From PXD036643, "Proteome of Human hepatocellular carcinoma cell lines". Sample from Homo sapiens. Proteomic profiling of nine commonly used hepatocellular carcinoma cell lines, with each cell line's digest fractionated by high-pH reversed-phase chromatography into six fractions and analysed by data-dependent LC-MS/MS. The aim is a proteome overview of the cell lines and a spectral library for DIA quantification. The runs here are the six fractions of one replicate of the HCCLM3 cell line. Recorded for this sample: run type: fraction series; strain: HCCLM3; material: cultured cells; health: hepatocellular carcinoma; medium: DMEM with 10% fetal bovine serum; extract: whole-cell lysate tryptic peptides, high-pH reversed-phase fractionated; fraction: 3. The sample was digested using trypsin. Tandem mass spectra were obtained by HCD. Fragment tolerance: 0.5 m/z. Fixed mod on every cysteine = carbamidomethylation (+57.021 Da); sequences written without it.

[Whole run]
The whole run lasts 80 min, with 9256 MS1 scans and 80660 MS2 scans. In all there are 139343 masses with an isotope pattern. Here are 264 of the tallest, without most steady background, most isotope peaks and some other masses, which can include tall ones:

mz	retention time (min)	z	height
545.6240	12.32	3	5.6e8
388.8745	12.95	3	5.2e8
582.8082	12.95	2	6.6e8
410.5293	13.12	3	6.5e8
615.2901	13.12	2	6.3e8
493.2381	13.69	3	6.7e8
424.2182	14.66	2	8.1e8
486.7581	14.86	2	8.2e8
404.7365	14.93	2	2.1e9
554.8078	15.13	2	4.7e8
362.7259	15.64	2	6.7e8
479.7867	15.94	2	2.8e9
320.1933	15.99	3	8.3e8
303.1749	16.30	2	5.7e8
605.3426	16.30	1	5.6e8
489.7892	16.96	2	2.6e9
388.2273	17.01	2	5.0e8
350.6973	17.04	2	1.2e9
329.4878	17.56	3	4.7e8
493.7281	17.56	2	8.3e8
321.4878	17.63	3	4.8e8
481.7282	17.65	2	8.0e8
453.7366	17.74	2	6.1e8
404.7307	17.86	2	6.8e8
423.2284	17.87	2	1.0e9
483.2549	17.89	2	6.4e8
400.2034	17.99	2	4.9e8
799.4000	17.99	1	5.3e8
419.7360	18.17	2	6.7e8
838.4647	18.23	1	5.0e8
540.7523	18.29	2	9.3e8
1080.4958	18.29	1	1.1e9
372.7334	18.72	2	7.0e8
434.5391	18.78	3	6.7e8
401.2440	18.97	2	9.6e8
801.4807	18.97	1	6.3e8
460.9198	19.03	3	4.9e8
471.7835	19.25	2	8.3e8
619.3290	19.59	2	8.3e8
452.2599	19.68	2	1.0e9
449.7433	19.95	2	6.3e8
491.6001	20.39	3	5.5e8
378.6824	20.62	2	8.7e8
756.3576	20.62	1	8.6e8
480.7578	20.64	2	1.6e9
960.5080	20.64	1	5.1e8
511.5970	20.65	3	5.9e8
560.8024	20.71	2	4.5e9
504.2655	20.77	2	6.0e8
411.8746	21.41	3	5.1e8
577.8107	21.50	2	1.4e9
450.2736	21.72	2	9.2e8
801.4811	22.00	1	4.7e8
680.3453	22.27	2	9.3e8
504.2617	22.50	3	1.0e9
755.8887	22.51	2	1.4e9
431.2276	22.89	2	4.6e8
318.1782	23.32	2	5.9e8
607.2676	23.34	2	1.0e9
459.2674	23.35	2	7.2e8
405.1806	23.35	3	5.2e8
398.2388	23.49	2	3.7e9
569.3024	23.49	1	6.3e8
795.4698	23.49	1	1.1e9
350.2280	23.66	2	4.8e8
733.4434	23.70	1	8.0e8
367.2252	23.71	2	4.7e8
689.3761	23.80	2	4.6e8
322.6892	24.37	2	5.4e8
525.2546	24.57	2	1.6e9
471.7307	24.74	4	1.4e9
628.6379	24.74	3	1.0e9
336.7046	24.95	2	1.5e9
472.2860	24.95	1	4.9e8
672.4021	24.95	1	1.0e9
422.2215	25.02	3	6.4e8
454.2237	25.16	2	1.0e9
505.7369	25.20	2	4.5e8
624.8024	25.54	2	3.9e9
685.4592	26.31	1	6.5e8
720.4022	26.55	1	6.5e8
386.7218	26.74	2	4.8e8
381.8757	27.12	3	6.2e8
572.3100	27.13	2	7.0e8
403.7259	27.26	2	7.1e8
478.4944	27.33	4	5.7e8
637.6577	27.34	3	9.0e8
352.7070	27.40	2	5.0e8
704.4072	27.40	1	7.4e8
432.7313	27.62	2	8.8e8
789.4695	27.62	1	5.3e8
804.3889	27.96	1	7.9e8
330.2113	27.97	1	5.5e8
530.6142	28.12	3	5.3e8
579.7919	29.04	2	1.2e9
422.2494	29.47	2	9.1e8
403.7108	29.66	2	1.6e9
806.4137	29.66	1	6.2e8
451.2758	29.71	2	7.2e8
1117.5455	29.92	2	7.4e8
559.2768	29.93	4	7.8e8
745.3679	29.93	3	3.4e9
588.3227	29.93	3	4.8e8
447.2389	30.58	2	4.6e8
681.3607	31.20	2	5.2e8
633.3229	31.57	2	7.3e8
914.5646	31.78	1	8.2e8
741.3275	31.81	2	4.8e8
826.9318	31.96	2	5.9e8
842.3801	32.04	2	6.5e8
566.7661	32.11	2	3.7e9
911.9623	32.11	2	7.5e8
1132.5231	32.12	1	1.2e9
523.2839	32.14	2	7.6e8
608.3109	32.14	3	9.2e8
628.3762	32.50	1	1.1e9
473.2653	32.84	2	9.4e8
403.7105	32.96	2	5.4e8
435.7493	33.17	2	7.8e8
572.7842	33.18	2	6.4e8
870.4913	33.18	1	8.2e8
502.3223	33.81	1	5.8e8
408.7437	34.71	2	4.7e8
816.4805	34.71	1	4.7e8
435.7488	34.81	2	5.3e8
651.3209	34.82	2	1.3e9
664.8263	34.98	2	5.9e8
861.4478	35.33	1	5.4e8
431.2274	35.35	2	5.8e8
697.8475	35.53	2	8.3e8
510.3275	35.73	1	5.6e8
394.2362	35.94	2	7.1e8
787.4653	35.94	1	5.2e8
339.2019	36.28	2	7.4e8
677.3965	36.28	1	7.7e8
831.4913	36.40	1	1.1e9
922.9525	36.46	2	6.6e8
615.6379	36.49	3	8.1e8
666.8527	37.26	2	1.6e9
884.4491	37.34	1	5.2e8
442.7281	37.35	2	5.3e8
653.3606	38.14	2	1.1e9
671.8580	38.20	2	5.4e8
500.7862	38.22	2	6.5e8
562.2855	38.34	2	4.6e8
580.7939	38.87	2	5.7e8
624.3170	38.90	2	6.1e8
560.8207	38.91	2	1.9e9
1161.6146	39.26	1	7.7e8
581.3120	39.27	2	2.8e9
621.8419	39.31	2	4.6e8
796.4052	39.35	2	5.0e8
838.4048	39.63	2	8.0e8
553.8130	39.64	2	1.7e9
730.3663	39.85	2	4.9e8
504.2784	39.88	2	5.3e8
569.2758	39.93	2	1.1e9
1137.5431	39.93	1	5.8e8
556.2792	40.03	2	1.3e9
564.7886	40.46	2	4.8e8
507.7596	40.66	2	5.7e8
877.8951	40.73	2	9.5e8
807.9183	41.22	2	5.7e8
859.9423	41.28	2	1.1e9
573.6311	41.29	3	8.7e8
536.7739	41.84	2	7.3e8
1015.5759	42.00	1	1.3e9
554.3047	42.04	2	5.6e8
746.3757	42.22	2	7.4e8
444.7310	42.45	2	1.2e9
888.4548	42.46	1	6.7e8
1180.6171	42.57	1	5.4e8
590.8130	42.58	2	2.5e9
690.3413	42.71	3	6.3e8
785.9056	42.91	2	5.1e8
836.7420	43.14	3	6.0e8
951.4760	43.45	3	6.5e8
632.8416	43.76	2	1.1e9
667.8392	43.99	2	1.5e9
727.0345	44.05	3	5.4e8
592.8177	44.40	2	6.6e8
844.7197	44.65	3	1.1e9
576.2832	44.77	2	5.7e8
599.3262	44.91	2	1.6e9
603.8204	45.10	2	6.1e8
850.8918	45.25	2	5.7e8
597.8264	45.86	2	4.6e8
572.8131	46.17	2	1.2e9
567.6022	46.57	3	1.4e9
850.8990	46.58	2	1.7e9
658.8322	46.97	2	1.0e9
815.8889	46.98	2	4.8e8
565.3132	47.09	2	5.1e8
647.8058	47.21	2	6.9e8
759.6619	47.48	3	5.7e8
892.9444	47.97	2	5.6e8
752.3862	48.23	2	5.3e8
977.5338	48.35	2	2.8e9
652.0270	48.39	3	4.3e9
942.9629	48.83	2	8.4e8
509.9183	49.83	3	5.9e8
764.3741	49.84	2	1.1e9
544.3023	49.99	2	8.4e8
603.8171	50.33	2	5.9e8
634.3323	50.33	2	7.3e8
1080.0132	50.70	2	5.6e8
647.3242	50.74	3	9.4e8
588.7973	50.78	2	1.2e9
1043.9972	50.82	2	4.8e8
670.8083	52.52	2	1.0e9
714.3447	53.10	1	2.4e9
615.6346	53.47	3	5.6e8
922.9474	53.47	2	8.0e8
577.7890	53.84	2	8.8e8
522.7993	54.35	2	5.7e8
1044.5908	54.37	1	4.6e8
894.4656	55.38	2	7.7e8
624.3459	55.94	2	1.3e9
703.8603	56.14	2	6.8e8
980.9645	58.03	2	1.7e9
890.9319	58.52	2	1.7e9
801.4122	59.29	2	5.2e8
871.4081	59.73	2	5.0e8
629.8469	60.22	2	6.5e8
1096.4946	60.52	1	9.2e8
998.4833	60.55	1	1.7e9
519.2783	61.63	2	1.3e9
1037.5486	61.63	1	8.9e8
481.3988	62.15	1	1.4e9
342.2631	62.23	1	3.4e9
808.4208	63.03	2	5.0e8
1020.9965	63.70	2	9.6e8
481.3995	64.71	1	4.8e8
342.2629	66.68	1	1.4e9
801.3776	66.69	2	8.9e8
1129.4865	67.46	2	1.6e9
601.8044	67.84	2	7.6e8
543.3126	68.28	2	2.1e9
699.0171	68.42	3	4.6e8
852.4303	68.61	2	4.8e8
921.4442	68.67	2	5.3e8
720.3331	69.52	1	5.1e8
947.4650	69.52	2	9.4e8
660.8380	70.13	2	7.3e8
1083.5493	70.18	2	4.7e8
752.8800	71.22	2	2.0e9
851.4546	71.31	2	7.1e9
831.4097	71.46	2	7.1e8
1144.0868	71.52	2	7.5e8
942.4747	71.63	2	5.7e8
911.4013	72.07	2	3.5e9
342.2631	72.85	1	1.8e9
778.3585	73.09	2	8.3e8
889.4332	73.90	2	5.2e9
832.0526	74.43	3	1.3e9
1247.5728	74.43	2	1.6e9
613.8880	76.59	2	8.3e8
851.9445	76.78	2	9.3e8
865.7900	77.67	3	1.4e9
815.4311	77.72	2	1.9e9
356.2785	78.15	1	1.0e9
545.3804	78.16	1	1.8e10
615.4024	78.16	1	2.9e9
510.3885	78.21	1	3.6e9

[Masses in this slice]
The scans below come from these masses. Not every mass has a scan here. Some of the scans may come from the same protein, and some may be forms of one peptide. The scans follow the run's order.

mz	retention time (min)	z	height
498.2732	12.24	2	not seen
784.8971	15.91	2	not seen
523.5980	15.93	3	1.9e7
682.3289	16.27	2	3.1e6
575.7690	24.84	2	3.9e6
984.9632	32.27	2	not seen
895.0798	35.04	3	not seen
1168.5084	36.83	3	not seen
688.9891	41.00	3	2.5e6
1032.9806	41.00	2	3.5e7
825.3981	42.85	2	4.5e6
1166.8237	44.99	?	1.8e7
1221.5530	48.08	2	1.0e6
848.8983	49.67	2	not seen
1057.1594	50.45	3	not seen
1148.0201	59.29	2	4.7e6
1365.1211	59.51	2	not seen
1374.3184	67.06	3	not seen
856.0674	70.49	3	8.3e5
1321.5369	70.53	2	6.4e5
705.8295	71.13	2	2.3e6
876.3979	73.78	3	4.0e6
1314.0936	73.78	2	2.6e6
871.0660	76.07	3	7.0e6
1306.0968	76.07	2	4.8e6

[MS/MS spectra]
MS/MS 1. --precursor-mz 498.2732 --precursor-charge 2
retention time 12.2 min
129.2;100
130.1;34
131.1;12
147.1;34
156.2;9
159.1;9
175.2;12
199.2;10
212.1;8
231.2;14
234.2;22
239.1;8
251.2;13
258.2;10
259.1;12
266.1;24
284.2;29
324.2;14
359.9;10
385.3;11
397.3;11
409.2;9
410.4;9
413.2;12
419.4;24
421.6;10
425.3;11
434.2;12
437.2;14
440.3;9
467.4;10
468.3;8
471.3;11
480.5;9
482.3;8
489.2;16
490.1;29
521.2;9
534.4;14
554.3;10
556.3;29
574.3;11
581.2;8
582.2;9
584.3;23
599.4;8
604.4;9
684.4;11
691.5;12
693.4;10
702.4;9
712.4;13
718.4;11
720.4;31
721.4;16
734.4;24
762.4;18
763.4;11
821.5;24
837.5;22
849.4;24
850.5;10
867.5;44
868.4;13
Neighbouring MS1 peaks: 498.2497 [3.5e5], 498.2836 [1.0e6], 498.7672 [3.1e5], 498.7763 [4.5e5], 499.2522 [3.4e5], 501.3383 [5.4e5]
Fragment assignments: 147.1 y1 | 284.2 y2 | 397.3 y3 | 534.4 y4 | 720.4 y6 | 867.5 y7 | 599.4 b5 | 712.4 b6 | 849.4 b7 | 129.2 y1-H2O | 702.4 y6-H2O | 258.2 b2-H2O | 259.1 b2-NH3 | 434.2 y7^2 or a4 | 489.2 prec-H2O^2 | 721.4 y6 iso1 | 850.5 b7 iso1 | 868.4 y7 iso1
Possible sequences: {"KFADHLHK": "80%", "KFHDALHK": "15%"}
More than one sequence is compatible with the scan.
Source protein: Protein CASP (CUX1, Q13948), if the peptide is right

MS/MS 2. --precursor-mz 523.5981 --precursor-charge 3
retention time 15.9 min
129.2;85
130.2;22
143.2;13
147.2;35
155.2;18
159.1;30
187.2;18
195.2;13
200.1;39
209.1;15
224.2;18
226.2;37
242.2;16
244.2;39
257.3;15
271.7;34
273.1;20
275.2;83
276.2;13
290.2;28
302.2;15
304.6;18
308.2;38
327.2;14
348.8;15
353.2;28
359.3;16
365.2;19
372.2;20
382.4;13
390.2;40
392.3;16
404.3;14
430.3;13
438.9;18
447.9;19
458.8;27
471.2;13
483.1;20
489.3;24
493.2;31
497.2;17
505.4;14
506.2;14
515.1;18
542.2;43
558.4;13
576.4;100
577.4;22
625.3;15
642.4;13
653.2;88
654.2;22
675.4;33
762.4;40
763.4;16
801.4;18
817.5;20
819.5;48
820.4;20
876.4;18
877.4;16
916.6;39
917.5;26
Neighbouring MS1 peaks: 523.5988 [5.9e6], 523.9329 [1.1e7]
Fragment assignments: 147.2 y1 | 275.2 y2 | 390.2 y3 | 489.3 y4 | 576.4 y5 | 675.4 y6 | 762.4 y7 | 819.5 y8 | 916.6 y9 | 458.8 y9^2 | 308.2 b3 | 365.2 b4 | 653.2 b6 | 327.2 b6^2 | 404.3 b8^2 | 447.9 b9^2 | 129.2 y1-H2O | 372.2 y3-H2O | 290.2 b3-H2O | 876.4 b9-H2O | 143.2 a2 | 625.3 a6 | 497.2 b10^2 or a5 | 577.4 y5 iso1 | 654.2 b6 iso1 | 763.4 y7 iso1 | 820.4 y8 iso1 | 917.5 y9 iso1
Possible sequences: {"GLHGCQPGSVSVDKK": "99%"}
Source protein: E3 ubiquitin-protein ligase TRIM56 (TRIM56, Q9BRZ2)

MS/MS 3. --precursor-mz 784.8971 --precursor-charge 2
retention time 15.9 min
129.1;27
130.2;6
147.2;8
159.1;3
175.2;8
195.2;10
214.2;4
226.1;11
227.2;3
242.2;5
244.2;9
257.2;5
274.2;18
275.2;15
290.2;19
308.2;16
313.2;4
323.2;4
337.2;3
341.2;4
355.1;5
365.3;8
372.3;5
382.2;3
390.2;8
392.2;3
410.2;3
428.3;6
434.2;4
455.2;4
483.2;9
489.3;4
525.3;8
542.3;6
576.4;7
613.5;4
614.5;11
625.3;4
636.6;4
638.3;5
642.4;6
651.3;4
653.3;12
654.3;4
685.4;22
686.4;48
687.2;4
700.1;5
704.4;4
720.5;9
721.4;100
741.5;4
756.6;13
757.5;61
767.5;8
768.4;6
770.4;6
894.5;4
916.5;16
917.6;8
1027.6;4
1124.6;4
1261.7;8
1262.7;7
The same neutral mass as scan 2, in a different charge state and at about the same time. Shared peaks include scan 2's b4, b6, y1, y2, y3, y4, y5 and y9.
Fragment assignments: 147.2 y1 | 275.2 y2 | 390.2 y3 | 489.3 y4 | 576.4 y5 | 916.5 y9 | 1261.7 y12 | 756.6 y14^2 | 308.2 b3 | 365.3 b4 | 525.3 b5 | 653.3 b6 | 894.5 b9 | 129.1 y1-H2O | 257.2 y2-H2O | 372.3 y3-H2O | 1027.6 y10-NH3 | 290.2 b3-H2O | 337.2 a4 | 625.3 a6 | 654.3 b6 iso1 | 917.6 y9 iso1 | 1262.7 y12 iso1
Possible sequences: {"GLHGCQPGSVSVDKK": "99%"}
Source protein: E3 ubiquitin-protein ligase TRIM56 (TRIM56, Q9BRZ2)

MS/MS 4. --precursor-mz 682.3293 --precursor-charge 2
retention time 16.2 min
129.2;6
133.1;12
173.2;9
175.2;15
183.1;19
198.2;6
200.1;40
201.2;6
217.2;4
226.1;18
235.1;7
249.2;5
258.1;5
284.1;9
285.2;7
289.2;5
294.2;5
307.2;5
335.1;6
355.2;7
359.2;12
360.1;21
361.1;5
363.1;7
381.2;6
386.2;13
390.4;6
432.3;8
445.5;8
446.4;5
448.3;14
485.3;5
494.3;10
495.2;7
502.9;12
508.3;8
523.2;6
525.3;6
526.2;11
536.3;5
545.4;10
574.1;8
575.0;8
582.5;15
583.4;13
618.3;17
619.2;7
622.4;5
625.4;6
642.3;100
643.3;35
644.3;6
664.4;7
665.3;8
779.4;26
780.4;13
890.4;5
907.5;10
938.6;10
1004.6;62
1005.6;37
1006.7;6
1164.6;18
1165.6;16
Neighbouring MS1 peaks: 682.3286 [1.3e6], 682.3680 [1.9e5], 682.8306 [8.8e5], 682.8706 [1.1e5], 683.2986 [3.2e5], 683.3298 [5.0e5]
Fragment assignments: 175.2 y1 | 359.2 y3 | 545.4 y5 | 642.3 y6 | 779.4 y7 | 390.4 y7^2 | 907.5 y8 | 1004.6 y9 | 502.9 y9^2 | 1164.6 y10 | 200.1 b2 | 360.1 b3 | 625.4 y6-NH3 | 890.4 y8-NH3 | 183.1 b2-NH3 | 361.1 b3 iso1 | 643.3 y6 iso1 | 780.4 y7 iso1 | 1005.6 y9 iso1 | 1165.6 y10 iso1
Possible sequences: {"AQCPQHPGEALR": "99%"}
Source protein: E3 ubiquitin-protein ligase TRIM56 (TRIM56, Q9BRZ2)

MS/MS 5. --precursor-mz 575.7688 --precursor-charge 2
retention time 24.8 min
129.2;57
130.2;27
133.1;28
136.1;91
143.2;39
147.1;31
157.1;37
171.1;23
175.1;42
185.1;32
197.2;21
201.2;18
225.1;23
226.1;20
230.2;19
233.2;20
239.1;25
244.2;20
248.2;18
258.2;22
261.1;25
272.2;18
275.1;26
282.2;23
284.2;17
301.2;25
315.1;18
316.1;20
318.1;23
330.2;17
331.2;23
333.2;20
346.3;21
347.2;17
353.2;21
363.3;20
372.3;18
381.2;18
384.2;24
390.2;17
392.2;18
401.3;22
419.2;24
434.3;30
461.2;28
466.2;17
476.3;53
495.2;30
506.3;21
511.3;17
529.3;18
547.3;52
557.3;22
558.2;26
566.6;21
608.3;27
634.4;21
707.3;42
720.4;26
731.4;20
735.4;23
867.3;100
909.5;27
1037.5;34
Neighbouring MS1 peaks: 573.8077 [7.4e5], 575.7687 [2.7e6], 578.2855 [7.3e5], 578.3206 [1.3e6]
Fragment assignments: 147.1 y1 | 261.1 y2 | 318.1 y3 | 419.2 y4 | 476.3 y5 | 547.3 y6 | 707.3 y7 | 867.3 y8 | 434.3 y8^2 | 1037.5 y10 | 171.1 b2 | 284.2 b3 | 301.2 y3-NH3 | 529.3 y6-H2O | 143.2 a2
Possible sequences: {"LGICCAGTGNK": "99%"}
Source protein: 26S proteasome non-ATPase regulatory subunit 1 (PSMD1, Q99460)

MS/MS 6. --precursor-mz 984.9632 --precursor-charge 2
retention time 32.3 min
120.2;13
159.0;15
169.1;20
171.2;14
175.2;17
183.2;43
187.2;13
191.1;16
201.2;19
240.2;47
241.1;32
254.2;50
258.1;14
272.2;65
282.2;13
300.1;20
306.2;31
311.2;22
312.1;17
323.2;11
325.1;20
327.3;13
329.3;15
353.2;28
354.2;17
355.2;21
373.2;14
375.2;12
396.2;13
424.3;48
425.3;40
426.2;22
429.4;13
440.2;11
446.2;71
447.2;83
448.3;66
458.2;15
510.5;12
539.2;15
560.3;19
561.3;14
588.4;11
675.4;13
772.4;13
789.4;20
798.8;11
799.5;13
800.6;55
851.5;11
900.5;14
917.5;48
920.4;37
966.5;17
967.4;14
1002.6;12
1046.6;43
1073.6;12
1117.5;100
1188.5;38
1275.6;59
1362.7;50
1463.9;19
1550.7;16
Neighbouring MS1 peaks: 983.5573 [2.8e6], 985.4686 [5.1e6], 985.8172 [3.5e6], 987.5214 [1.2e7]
Fragment assignments: 175.2 y1 | 373.2 y3 | 588.4 y5 | 675.4 y6 | 789.4 y7 | 917.5 y8 | 1046.6 y9 | 1117.5 y10 | 1188.5 y11 | 1275.6 y12 | 1362.7 y13 | 1550.7 y15 | 201.2 b2 | 355.2 y3-H2O | 772.4 y7-NH3 | 900.5 y8-NH3 | 183.2 b2-H2O | 254.2 b3-H2O or y2-H2O | 272.2 y2 or b3 | 120.2 immonium F
Possible sequences: {"ISAFSTSSAAEQNSNTTPR": "98%"}
Source protein: Activating transcription factor 7-interacting protein 1 (ATF7IP, Q6VMQ6)

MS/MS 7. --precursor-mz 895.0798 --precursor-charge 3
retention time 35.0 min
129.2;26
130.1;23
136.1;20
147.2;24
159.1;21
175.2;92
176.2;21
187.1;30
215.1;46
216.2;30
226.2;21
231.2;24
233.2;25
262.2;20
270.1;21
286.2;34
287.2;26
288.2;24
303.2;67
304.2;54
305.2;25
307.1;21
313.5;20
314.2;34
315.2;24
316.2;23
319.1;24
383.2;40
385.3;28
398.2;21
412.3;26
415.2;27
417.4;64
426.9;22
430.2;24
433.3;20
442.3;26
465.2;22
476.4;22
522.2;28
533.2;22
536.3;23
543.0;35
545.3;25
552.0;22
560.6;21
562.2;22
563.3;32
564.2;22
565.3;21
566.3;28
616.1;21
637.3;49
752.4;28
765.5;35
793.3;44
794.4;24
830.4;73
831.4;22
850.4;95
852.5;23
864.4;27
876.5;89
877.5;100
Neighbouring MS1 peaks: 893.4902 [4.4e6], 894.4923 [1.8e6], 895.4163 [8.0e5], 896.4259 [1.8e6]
Fragment assignments: 147.2 y1 | 465.2 y5 | 566.3 y6 | 752.4 y7 | 385.3 b3 | 522.2 b4 | 637.3 b5 | 765.5 b6 | 383.2 b6^2 | 852.5 b7 | 426.9 b7^2 | 552.0 b9^2 | 864.4 y8-NH3 | 136.1 immonium Y | 159.1 immonium W
Possible sequences: {"RVEHN(+0.98)QSYSQAGITETEWTSGSSK": "40%"}
Source protein: Lamina-associated polypeptide 2, isoforms beta/gamma (TMPO, P42167), if the peptide is right

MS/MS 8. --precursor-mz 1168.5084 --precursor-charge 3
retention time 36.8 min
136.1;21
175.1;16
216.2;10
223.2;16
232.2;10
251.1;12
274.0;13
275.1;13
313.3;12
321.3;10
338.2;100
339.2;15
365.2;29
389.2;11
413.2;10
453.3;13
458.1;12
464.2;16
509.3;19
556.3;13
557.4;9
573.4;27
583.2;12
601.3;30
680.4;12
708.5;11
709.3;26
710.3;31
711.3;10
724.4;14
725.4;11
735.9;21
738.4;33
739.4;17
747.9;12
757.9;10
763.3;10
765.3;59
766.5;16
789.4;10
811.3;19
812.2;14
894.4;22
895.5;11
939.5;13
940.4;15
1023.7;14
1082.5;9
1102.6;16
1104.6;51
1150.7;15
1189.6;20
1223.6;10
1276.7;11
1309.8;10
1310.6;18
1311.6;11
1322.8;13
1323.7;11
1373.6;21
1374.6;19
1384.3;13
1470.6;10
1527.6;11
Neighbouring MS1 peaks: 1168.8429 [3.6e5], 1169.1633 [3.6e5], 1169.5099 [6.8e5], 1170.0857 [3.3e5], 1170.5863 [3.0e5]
Fragment assignments: 175.1 y1 | 338.2 y2 | 453.3 y3 | 765.3 y6 | 894.4 y7 | 1223.6 y10 | 1310.6 y11 | 251.1 b2 | 365.2 b3 | 464.2 b4 | 601.3 b5 | 738.4 b6 | 583.2 b5-H2O | 223.2 a2 | 710.3 a6 | 136.1 immonium Y | 739.4 b6 iso1 | 766.5 y6 iso1 | 895.5 y7 iso1 | 1311.6 y11 iso1
Possible sequences: {"SYNVHHPWETGHCLSEGSDSSLEEPSKDYR": "90%"}
Source protein: G patch domain-containing protein 2 (GPATCH2, Q9NW75)

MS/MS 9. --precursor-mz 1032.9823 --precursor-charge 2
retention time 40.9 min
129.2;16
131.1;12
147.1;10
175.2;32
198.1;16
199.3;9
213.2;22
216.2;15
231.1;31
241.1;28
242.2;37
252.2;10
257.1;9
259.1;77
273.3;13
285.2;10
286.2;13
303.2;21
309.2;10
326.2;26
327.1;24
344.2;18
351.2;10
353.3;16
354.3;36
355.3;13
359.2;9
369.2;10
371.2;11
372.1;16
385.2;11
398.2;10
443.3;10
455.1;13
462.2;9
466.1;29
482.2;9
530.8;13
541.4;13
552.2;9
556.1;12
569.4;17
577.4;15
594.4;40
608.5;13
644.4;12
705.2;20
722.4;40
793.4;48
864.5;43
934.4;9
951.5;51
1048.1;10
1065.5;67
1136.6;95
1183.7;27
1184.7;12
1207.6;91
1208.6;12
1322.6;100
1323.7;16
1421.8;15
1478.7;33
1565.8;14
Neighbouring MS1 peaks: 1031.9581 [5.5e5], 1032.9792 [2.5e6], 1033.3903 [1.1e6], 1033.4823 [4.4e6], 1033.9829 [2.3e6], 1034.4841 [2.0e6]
Fragment assignments: 175.2 y1 | 303.2 y2 | 466.1 y3 | 594.4 y4 | 722.4 y5 | 793.4 y6 | 864.5 y7 | 951.5 y8 | 1065.5 y9 | 1136.6 y10 | 1207.6 y11 | 1322.6 y12 | 1421.8 y13 | 1478.7 y14 | 1565.8 y15 | 259.1 b2 | 372.1 b3 | 644.4 b6 | 285.2 y2-H2O | 286.2 y2-NH3 | 934.4 y8-NH3 | 241.1 b2-H2O | 354.3 b3-H2O | 482.2 b4-H2O | 231.1 a2 | 344.2 a3 | 1208.6 y11 iso1 | 1323.7 y12 iso1
Possible sequences: {"EELQSGVDAANSAAQQYQR": "99%"}
Source protein: Ras GTPase-activating-like protein IQGAP1 (IQGAP1, P46940)

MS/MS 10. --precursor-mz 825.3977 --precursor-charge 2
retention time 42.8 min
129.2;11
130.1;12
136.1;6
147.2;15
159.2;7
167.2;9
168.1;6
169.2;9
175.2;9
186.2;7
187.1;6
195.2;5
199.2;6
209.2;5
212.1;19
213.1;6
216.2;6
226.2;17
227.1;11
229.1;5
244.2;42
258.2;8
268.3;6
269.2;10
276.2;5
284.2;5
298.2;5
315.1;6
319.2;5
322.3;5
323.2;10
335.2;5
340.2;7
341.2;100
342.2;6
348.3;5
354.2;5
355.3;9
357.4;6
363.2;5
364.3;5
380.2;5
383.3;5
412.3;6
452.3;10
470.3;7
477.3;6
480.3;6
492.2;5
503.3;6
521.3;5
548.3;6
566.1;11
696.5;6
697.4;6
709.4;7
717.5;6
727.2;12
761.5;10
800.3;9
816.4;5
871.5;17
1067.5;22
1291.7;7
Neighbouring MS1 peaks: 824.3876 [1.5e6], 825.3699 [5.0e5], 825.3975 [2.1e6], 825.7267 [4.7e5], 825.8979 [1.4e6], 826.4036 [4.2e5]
Fragment assignments: 147.2 y1 | 244.2 y2 | 341.2 y3 | 470.3 y4 | 800.3 y7 | 871.5 y8 | 1067.5 y10 | 186.2 b2 | 315.1 b3 | 129.2 y1-H2O | 130.1 y1-NH3 | 226.2 y2-H2O | 323.2 y3-H2O | 169.2 b2-NH3 | 298.2 b3-NH3 | 354.2 b4-H2O | 355.3 b4-NH3 | 566.1 b6-NH3 | 1291.7 b13-H2O | 452.3 b5-NH3 or y4-H2O | 761.5 b8-H2O or y15^2 | 816.4 prec-H2O^2 | 159.2 immonium W
Possible sequences: {"QGEGPNPVAGSWEPPK": "99%"}
Source protein: Tumor necrosis factor receptor superfamily member 3 (LTBR, P36941)

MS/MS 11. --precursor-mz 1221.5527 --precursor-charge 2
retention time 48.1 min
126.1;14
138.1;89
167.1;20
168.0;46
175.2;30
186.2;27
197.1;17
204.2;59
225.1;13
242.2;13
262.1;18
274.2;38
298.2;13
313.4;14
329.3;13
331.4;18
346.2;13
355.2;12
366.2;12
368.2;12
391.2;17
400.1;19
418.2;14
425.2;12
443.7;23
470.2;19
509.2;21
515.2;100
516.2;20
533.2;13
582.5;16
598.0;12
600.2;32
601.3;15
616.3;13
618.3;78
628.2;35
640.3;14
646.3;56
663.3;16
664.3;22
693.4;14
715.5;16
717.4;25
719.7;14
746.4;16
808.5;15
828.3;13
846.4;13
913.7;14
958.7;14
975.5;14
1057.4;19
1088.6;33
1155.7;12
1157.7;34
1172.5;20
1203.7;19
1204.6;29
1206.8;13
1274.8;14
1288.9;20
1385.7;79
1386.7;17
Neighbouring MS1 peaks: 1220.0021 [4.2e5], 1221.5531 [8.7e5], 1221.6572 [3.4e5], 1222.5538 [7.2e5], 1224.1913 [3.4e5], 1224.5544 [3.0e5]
Fragment assignments: 175.2 y1 | 274.2 y2 | 515.2 y5 | 717.4 y7 | 846.4 y8 | 975.5 y9 | 1088.6 y10 | 1385.7 y13 | 693.4 y13^2 | 262.1 b2 | 509.2 b4 | 646.3 b5 | 1057.4 b9 | 628.2 b5-H2O | 618.3 a5 | 516.2 y5 iso1 | 1386.7 y13 iso1
Possible sequences: {"TCCSHPLSNPAELEESDALGVR": "99%"}
Source protein: Isopentenyl-diphosphate Delta-isomerase 1 (IDI1, Q13907)

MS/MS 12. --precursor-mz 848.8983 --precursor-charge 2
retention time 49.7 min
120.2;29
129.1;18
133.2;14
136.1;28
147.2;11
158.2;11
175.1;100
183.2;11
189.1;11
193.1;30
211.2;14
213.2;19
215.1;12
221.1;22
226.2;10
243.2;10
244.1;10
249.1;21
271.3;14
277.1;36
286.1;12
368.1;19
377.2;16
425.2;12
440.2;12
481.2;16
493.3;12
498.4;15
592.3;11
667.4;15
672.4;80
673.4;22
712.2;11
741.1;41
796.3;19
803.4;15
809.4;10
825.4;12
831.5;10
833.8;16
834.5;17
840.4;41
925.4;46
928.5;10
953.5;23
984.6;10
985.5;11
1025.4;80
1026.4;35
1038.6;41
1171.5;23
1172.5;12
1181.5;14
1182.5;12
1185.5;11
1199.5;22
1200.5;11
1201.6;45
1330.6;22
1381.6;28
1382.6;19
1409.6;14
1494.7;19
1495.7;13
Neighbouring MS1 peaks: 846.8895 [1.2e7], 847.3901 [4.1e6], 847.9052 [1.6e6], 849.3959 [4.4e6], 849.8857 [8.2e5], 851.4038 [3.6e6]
Fragment assignments: 175.1 y1 | 498.4 y4 | 672.4 y6 | 809.4 y7 | 741.1 y13^2 | 377.2 b3 | 831.5 b7 | 1025.4 b9 | 1199.5 b11 | 1409.6 b13 | 158.2 y1-NH3 | 271.3 y2-NH3 | 1181.5 b11-H2O | 189.1 a2 | 673.4 y6 iso1 | 1026.4 b9 iso1 | 1182.5 b11-H2O iso1 | 1200.5 b11 iso1
Possible sequences: {"SECLNNIGDSSPLIR and a sodium ion in place of a proton (+21.982 Da), position not fixed by the fragments": "90%"}
Source protein: Transportin-1 (TNPO1, Q92973)

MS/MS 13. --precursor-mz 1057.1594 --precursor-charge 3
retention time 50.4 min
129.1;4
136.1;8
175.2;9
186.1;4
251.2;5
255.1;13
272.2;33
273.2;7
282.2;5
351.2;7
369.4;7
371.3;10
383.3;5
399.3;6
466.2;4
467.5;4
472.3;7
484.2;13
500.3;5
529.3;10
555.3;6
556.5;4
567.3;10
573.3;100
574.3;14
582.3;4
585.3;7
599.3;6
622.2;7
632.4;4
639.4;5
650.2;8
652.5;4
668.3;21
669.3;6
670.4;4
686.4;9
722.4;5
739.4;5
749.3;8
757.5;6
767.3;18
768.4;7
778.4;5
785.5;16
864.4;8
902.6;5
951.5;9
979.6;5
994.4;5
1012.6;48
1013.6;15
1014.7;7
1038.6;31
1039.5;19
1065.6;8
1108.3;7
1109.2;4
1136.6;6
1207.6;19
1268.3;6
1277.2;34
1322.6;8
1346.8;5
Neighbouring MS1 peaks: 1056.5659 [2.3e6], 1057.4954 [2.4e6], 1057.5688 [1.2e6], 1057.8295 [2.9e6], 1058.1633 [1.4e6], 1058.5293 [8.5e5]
Against scan 9, the neutral mass is about 1104.51 Da heavier. Shared peaks include that scan's y3, y5, y7, y8, y9, y10, y11 and y12.
Fragment assignments: 175.2 y1 | 466.2 y3 | 722.4 y5 | 864.4 y7 | 951.5 y8 | 1065.6 y9 | 1136.6 y10 | 1207.6 y11 | 1322.6 y12 | 979.6 y18^2 | 1108.3 y20^2 | 1277.2 y23^2 | 1268.3 y23-H2O^2 | 255.1 b3-H2O | 484.2 b5-H2O | 599.3 b6-H2O | 686.4 a7 | 136.1 immonium Y
Possible sequences: {"QSGQTDPLQKEELQSGVDAANSAAQQYQR + a sodium ion in place of a proton (+21.982 Da) (site open)": "90%"}
Source protein: Ras GTPase-activating-like protein IQGAP1 (IQGAP1, P46940)

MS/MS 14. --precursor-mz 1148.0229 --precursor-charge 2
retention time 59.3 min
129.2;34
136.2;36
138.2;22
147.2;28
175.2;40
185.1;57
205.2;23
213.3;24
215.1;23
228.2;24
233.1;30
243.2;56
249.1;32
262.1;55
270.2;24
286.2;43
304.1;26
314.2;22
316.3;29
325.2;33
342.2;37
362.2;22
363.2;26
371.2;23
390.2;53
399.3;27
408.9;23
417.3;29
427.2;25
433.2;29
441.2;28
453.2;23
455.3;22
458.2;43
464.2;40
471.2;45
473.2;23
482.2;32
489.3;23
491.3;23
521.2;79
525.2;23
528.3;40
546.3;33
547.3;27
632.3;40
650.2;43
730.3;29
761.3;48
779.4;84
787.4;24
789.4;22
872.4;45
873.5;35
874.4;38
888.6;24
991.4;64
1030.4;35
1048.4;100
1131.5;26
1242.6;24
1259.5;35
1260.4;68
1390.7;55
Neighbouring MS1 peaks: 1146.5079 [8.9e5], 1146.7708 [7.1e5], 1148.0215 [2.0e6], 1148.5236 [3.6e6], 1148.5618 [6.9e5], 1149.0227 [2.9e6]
Fragment assignments: 147.2 y1 | 262.1 y2 | 464.2 y4 | 521.2 y5 | 650.2 y6 | 779.4 y7 | 991.4 y9 | 1048.4 y10 | 1390.7 y13 | 185.1 b2 | 316.3 b3 | 417.3 b4 | 1131.5 y11-H2O | 399.3 b4-H2O | 546.3 b5-H2O | 789.4 b7-NH3 | 888.6 b8-NH3
Possible sequences: {"LAMTFNQVIQTGPDEEGSDDK": "99%"}
Source protein: Importin-7 (IPO7, O95373)

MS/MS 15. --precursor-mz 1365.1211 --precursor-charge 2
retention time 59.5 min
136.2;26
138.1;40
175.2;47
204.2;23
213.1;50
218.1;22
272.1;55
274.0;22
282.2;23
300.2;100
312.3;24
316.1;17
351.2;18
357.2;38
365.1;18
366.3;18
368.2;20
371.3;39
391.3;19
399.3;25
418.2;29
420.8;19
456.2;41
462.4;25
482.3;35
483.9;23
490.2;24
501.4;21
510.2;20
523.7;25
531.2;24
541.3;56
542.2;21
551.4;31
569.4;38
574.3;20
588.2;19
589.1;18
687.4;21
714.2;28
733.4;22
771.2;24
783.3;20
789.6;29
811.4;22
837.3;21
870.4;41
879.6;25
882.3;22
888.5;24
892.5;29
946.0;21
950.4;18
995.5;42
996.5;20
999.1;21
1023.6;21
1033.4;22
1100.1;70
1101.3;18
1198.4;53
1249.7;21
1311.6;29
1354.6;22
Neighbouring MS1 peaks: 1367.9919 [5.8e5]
Fragment assignments: 218.1 y2 | 418.2 y4 | 531.2 y5 | 733.4 y7 | 870.4 y8 | 1033.4 y9 | 300.2 b3 | 399.3 b4 | 456.2 b5 | 569.4 b6 | 789.6 b8 | 888.5 b9 | 1249.7 b12 | 1100.1 b20^2 | 282.2 b3-H2O | 551.4 b6-H2O | 714.2 b7-H2O | 771.2 b8-H2O | 272.1 a3 | 371.3 a4 | 541.3 a6 | 136.2 immonium Y
Possible sequences: {"SPDVGLYGVIPECGETYHSDLAEAK with a sodium ion in place of a proton (+21.982 Da); the site is not settled": "90%"}
Source protein: Ras GTPase-activating-like protein IQGAP1 (IQGAP1, P46940)

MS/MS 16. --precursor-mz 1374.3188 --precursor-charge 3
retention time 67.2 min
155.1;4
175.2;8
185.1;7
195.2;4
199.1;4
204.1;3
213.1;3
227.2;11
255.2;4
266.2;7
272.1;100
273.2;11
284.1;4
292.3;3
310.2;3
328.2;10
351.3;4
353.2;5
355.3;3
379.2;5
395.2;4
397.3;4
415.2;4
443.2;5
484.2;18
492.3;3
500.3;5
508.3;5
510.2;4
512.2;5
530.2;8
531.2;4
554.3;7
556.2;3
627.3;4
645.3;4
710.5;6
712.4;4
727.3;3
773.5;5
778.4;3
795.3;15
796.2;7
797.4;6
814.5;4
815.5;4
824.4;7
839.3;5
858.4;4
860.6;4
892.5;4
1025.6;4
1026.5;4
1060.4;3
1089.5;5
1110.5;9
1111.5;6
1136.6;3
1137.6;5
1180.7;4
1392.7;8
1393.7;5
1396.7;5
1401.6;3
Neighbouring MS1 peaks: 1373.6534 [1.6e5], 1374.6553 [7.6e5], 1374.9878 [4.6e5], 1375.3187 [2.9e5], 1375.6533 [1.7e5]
Fragment assignments: 175.2 y1 | 272.1 y2 | 484.2 y4 | 712.4 y6 | 1110.5 y10 | 1396.7 y13 | 185.1 b2 | 415.2 b4 | 530.2 b5 | 627.3 b6 | 795.3 b8 | 892.5 b9 | 1060.4 b11 | 512.2 b5-H2O | 796.2 b8 iso1 | 1111.5 y10 iso1
Possible sequences: {"SPETDPPAPPALESDNPSQPETSLPGISAQPVSDLDPDPR": "90%"}
Source protein: Coiled-coil and C2 domain-containing protein 1B (CC2D1B, Q5T0F9)

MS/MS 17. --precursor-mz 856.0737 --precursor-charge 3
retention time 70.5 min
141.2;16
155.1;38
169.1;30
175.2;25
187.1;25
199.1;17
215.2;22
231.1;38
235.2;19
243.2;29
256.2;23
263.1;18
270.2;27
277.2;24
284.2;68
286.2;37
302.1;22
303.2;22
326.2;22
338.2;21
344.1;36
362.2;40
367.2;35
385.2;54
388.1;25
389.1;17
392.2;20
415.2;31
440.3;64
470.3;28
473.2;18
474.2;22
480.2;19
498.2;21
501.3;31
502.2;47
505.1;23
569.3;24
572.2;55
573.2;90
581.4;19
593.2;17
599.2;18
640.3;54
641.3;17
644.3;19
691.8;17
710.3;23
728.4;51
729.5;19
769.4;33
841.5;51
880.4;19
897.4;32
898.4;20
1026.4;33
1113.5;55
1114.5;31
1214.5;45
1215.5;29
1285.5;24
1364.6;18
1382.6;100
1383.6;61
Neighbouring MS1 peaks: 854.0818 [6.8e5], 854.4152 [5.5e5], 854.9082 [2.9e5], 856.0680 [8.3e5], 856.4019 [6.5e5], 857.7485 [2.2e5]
Fragment assignments: 175.2 y1 | 303.2 y2 | 440.3 y3 | 569.3 y4 | 640.3 y5 | 769.4 y6 | 897.4 y7 | 1026.4 y8 | 1113.5 y9 | 1214.5 y10 | 1285.5 y11 | 1382.6 y12 | 691.8 y12^2 | 155.1 b2 | 284.2 b3 | 385.2 b4 | 498.2 b5 | 599.2 b6 | 728.4 b7 | 841.5 b8 | 593.2 b11^2 | 286.2 y2-NH3 | 880.4 y7-NH3 | 1364.6 y12-H2O | 367.2 b4-H2O | 480.2 b5-H2O | 581.4 b6-H2O | 710.3 b7-H2O | 256.2 a3 | 729.5 b7 iso1 | 898.4 y7 iso1 | 1114.5 y9 iso1 | 1215.5 y10 iso1 | 1383.6 y12 iso1
Possible sequences: {"PGETLTEILETPATSEQEAEHQR": "90%"}
Source protein: Ras GTPase-activating-like protein IQGAP1 (IQGAP1, P46940)

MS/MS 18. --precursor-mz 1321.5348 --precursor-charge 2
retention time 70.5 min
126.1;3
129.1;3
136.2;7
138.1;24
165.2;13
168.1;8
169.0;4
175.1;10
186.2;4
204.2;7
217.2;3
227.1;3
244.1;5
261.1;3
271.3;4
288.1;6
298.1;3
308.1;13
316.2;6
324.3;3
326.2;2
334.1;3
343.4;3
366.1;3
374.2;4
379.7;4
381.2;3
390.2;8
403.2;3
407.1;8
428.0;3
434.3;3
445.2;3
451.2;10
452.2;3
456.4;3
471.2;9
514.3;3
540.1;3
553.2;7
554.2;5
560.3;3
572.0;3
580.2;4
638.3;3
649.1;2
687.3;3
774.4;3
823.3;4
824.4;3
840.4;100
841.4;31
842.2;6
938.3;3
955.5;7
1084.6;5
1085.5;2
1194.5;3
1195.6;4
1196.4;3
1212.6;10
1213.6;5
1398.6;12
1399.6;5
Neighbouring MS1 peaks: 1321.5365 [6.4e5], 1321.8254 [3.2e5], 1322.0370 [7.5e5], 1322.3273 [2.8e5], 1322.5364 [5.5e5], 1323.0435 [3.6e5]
Fragment assignments: 175.1 y1 | 288.1 y2 | 451.2 y3 | 580.2 y4 | 840.4 y6 | 955.5 y7 | 1084.6 y8 | 1212.6 y9 | 1398.6 y10 | 308.1 b2 | 471.2 b3 | 687.3 b5 | 271.3 y2-NH3 | 434.3 y3-NH3 | 823.3 y6-NH3 | 1194.5 y9-H2O | 1195.6 y9-NH3 | 136.2 immonium Y | 452.2 y3 iso1 | 841.4 y6 iso1 | 1085.5 y8 iso1 | 1196.4 y9-NH3 iso1 | 1213.6 y9 iso1 | 1399.6 y10 iso1
Possible sequences: {"M(+15.99)CYTDADEELWQEDPYEYIR": "99%"}
Source protein: Importin-7 (IPO7, O95373)

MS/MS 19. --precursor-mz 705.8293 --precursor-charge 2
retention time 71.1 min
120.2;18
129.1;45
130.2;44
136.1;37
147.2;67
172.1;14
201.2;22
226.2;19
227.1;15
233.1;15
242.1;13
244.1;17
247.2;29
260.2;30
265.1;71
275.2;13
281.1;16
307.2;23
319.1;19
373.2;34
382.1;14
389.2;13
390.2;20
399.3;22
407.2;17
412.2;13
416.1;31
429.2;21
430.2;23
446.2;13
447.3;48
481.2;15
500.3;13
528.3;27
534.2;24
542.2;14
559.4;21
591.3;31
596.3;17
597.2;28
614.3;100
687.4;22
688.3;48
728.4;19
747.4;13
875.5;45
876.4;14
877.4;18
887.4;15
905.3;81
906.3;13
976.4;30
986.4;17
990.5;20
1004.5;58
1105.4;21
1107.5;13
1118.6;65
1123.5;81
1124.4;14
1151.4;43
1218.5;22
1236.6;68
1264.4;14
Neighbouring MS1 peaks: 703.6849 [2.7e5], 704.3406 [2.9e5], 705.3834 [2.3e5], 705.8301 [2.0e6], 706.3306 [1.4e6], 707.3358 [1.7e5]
Fragment assignments: 147.2 y1 | 260.2 y2 | 728.4 y6 | 875.5 y7 | 1118.6 y9 | 905.3 b7 | 1151.4 b9 | 1264.4 b10 | 129.1 y1-H2O | 275.2 b2-H2O | 389.2 b3-H2O | 390.2 b3-NH3 | 887.4 b7-H2O | 986.4 b8-H2O | 265.1 a2 | 877.4 a7 | 407.2 b3 or y3 | 1004.5 y8 or b8 | 120.2 immonium F | 136.1 immonium Y | 876.4 y7 iso1 | 906.3 b7 iso1
Possible sequences: {"EYNEFAEVFLK, carrying a sodium ion in place of a proton (+21.982 Da) at an undetermined site": "90%"}
Source protein: Importin-7 (IPO7, O95373)

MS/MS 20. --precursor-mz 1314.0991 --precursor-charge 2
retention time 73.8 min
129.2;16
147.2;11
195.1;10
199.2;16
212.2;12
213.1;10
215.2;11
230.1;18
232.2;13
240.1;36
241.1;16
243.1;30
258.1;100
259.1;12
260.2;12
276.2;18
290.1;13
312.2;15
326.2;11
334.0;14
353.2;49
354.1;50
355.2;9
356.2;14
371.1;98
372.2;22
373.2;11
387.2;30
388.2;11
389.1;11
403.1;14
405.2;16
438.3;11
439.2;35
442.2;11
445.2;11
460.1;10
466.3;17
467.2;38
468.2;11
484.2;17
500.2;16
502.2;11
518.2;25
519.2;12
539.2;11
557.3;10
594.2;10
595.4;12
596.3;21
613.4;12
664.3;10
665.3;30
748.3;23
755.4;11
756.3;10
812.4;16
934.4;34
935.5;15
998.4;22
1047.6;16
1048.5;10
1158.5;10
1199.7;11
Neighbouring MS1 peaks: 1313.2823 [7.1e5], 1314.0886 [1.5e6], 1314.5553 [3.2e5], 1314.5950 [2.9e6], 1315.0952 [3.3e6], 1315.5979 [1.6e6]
Fragment assignments: 147.2 y1 | 276.2 y2 | 405.2 y3 | 518.2 y4 | 665.3 y5 | 812.4 y6 | 998.4 y8 | 258.1 b2 | 371.1 b3 | 484.2 b4 | 613.4 b5 | 387.2 y3-H2O | 240.1 b2-H2O | 353.2 b3-H2O | 354.1 b3-NH3 | 466.3 b4-H2O | 467.2 b4-NH3 | 595.4 b5-H2O | 596.3 b5-NH3 | 755.4 b6-H2O | 230.1 a2 | 355.2 b3-NH3 iso1 | 372.2 b3 iso1 | 388.2 y3-H2O iso1 | 468.2 b4-NH3 iso1
Possible sequences: {"QELIECVANSDEQLGEM(+15.99)FLEEK": "99%"}
Source protein: Elongation factor G, mitochondrial (GFM1, Q96RP9)

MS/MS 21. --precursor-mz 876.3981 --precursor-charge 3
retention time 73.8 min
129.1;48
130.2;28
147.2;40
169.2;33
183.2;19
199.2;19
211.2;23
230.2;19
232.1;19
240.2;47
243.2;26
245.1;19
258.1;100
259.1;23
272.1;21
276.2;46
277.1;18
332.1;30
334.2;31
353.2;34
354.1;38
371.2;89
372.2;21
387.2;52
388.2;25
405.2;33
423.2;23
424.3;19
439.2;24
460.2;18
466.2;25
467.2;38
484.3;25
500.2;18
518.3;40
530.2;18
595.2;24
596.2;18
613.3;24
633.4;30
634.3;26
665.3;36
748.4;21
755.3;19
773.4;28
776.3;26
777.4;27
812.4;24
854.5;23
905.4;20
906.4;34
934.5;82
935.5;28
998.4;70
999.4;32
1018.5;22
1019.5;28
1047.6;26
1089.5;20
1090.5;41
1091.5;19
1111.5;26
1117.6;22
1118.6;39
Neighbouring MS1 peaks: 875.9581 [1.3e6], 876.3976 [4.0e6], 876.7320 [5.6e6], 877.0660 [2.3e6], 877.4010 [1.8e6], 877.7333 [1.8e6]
The same neutral mass as scan 20, in a different charge state and at about the same time. The peaks in common include that scan's b5, y1, y2, y3, y4, y5, y6 and y8.
Fragment assignments: 147.2 y1 | 276.2 y2 | 405.2 y3 | 518.3 y4 | 665.3 y5 | 812.4 y6 | 998.4 y8 | 1111.5 y9 | 258.1 b2 | 371.2 b3 | 484.3 b4 | 613.3 b5 | 773.4 b6 | 129.1 y1-H2O | 353.2 b3-H2O | 354.1 b3-NH3 | 466.2 b4-H2O | 467.2 b4-NH3 | 595.2 b5-H2O | 755.3 b6-H2O | 230.2 a2 | 387.2 y3-H2O or b6^2 | 372.2 b3 iso1 | 999.4 y8 iso1
Possible sequences: {"QELIECVANSDEQLGEM(+15.99)FLEEK": "99%"}
Source protein: Elongation factor G, mitochondrial (GFM1, Q96RP9)

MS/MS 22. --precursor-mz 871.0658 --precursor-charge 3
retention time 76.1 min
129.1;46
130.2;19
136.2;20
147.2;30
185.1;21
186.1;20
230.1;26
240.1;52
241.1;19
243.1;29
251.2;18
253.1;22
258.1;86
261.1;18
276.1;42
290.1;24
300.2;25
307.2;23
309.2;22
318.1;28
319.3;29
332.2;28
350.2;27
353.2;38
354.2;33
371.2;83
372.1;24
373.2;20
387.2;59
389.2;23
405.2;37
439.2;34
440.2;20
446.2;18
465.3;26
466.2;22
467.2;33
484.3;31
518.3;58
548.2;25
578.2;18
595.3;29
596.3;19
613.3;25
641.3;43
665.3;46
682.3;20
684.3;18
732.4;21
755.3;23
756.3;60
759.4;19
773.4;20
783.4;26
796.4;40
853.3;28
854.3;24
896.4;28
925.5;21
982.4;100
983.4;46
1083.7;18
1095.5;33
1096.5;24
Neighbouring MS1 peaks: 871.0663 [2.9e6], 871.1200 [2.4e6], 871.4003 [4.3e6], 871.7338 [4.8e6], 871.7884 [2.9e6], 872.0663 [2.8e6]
Compared with scan 21, the neutral mass is about 16.00 Da lighter. Shared peaks include that scan's b4, b5, b6, y1, y2, y3, y4 and y5. Shifted by that mass: scan 21's y6 to 796.4, y8 to 982.4, y9 to 1095.5.
Fragment assignments: 147.2 y1 | 276.1 y2 | 405.2 y3 | 518.3 y4 | 665.3 y5 | 796.4 y6 | 925.5 y7 | 982.4 y8 | 1095.5 y9 | 258.1 b2 | 371.2 b3 | 484.3 b4 | 613.3 b5 | 773.4 b6 | 129.1 y1-H2O | 353.2 b3-H2O | 467.2 b4-NH3 | 595.3 b5-H2O | 755.3 b6-H2O | 756.3 b6-NH3 | 230.1 a2 | 387.2 y3-H2O or b6^2 | 372.1 b3 iso1 | 983.4 y8 iso1 | 1096.5 y9 iso1
Possible sequences: {"QELIECVANSDEQLGEMFLEEK": "99%"}
Source protein: Elongation factor G, mitochondrial (GFM1, Q96RP9)

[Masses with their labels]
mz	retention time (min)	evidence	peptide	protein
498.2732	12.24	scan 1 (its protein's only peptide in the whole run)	KFADHLHK (uncertain)	CUX1, if the peptide is right (rests on one peptide)
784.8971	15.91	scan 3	GLHGCQPGSVSVDKK	TRIM56
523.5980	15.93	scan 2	GLHGCQPGSVSVDKK	TRIM56
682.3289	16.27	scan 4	AQCPQHPGEALR	TRIM56
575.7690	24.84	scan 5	LGICCAGTGNK	PSMD1
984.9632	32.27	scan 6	ISAFSTSSAAEQNSNTTPR	ATF7IP
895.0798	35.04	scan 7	RVEHN(+0.98)QSYSQAGITETEWTSGSSK (only a guess)	TMPO, if the peptide is right
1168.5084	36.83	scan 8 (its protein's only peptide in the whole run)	SYNVHHPWETGHCLSEGSDSSLEEPSKDYR	GPATCH2 (rests on one peptide)
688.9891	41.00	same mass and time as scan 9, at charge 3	EELQSGVDAANSAAQQYQR	IQGAP1
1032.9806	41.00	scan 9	EELQSGVDAANSAAQQYQR	IQGAP1
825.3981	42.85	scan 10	QGEGPNPVAGSWEPPK	LTBR
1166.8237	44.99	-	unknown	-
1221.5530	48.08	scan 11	TCCSHPLSNPAELEESDALGVR	IDI1
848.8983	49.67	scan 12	SECLNNIGDSSPLIR with a sodium ion in place of a proton (+21.982 Da) (unlocalised)	TNPO1
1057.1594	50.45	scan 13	QSGQTDPLQKEELQSGVDAANSAAQQYQR, carrying a sodium ion in place of a proton (+21.982 Da) at an undetermined site	IQGAP1
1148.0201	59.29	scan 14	LAMTFNQVIQTGPDEEGSDDK	IPO7
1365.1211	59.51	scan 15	SPDVGLYGVIPECGETYHSDLAEAK plus a sodium ion in place of a proton (+21.982 Da), site not determined	IQGAP1
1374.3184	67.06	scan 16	SPETDPPAPPALESDNPSQPETSLPGISAQPVSDLDPDPR	CC2D1B
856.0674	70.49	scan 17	PGETLTEILETPATSEQEAEHQR	IQGAP1
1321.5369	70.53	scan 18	M(+15.99)CYTDADEELWQEDPYEYIR	IPO7
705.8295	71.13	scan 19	EYNEFAEVFLK, carrying a sodium ion in place of a proton (+21.982 Da) at an undetermined site	IPO7
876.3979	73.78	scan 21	QELIECVANSDEQLGEM(+15.99)FLEEK	GFM1
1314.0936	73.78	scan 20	QELIECVANSDEQLGEM(+15.99)FLEEK	GFM1
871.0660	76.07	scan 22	QELIECVANSDEQLGEMFLEEK	GFM1
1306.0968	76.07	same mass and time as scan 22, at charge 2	QELIECVANSDEQLGEMFLEEK	GFM1

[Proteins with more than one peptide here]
- Scans 2, 3 and 4: 2 peptides of E3 ubiquitin-protein ligase TRIM56 (TRIM56, Q9BRZ2). These scans cover residues 167-178 and 675-689 of its 755 residues.
- Scans 9, 13, 15 and 17: 4 peptides of Ras GTPase-activating-like protein IQGAP1 (IQGAP1, P46940). These scans cover residues 359-387, 648-672 and 1400-1422 of its 1657 residues.
- Scans 14, 18 and 19: 3 peptides of Importin-7 (IPO7, O95373). These scans cover residues 284-294, 358-377 and 584-604 of its 1038 residues.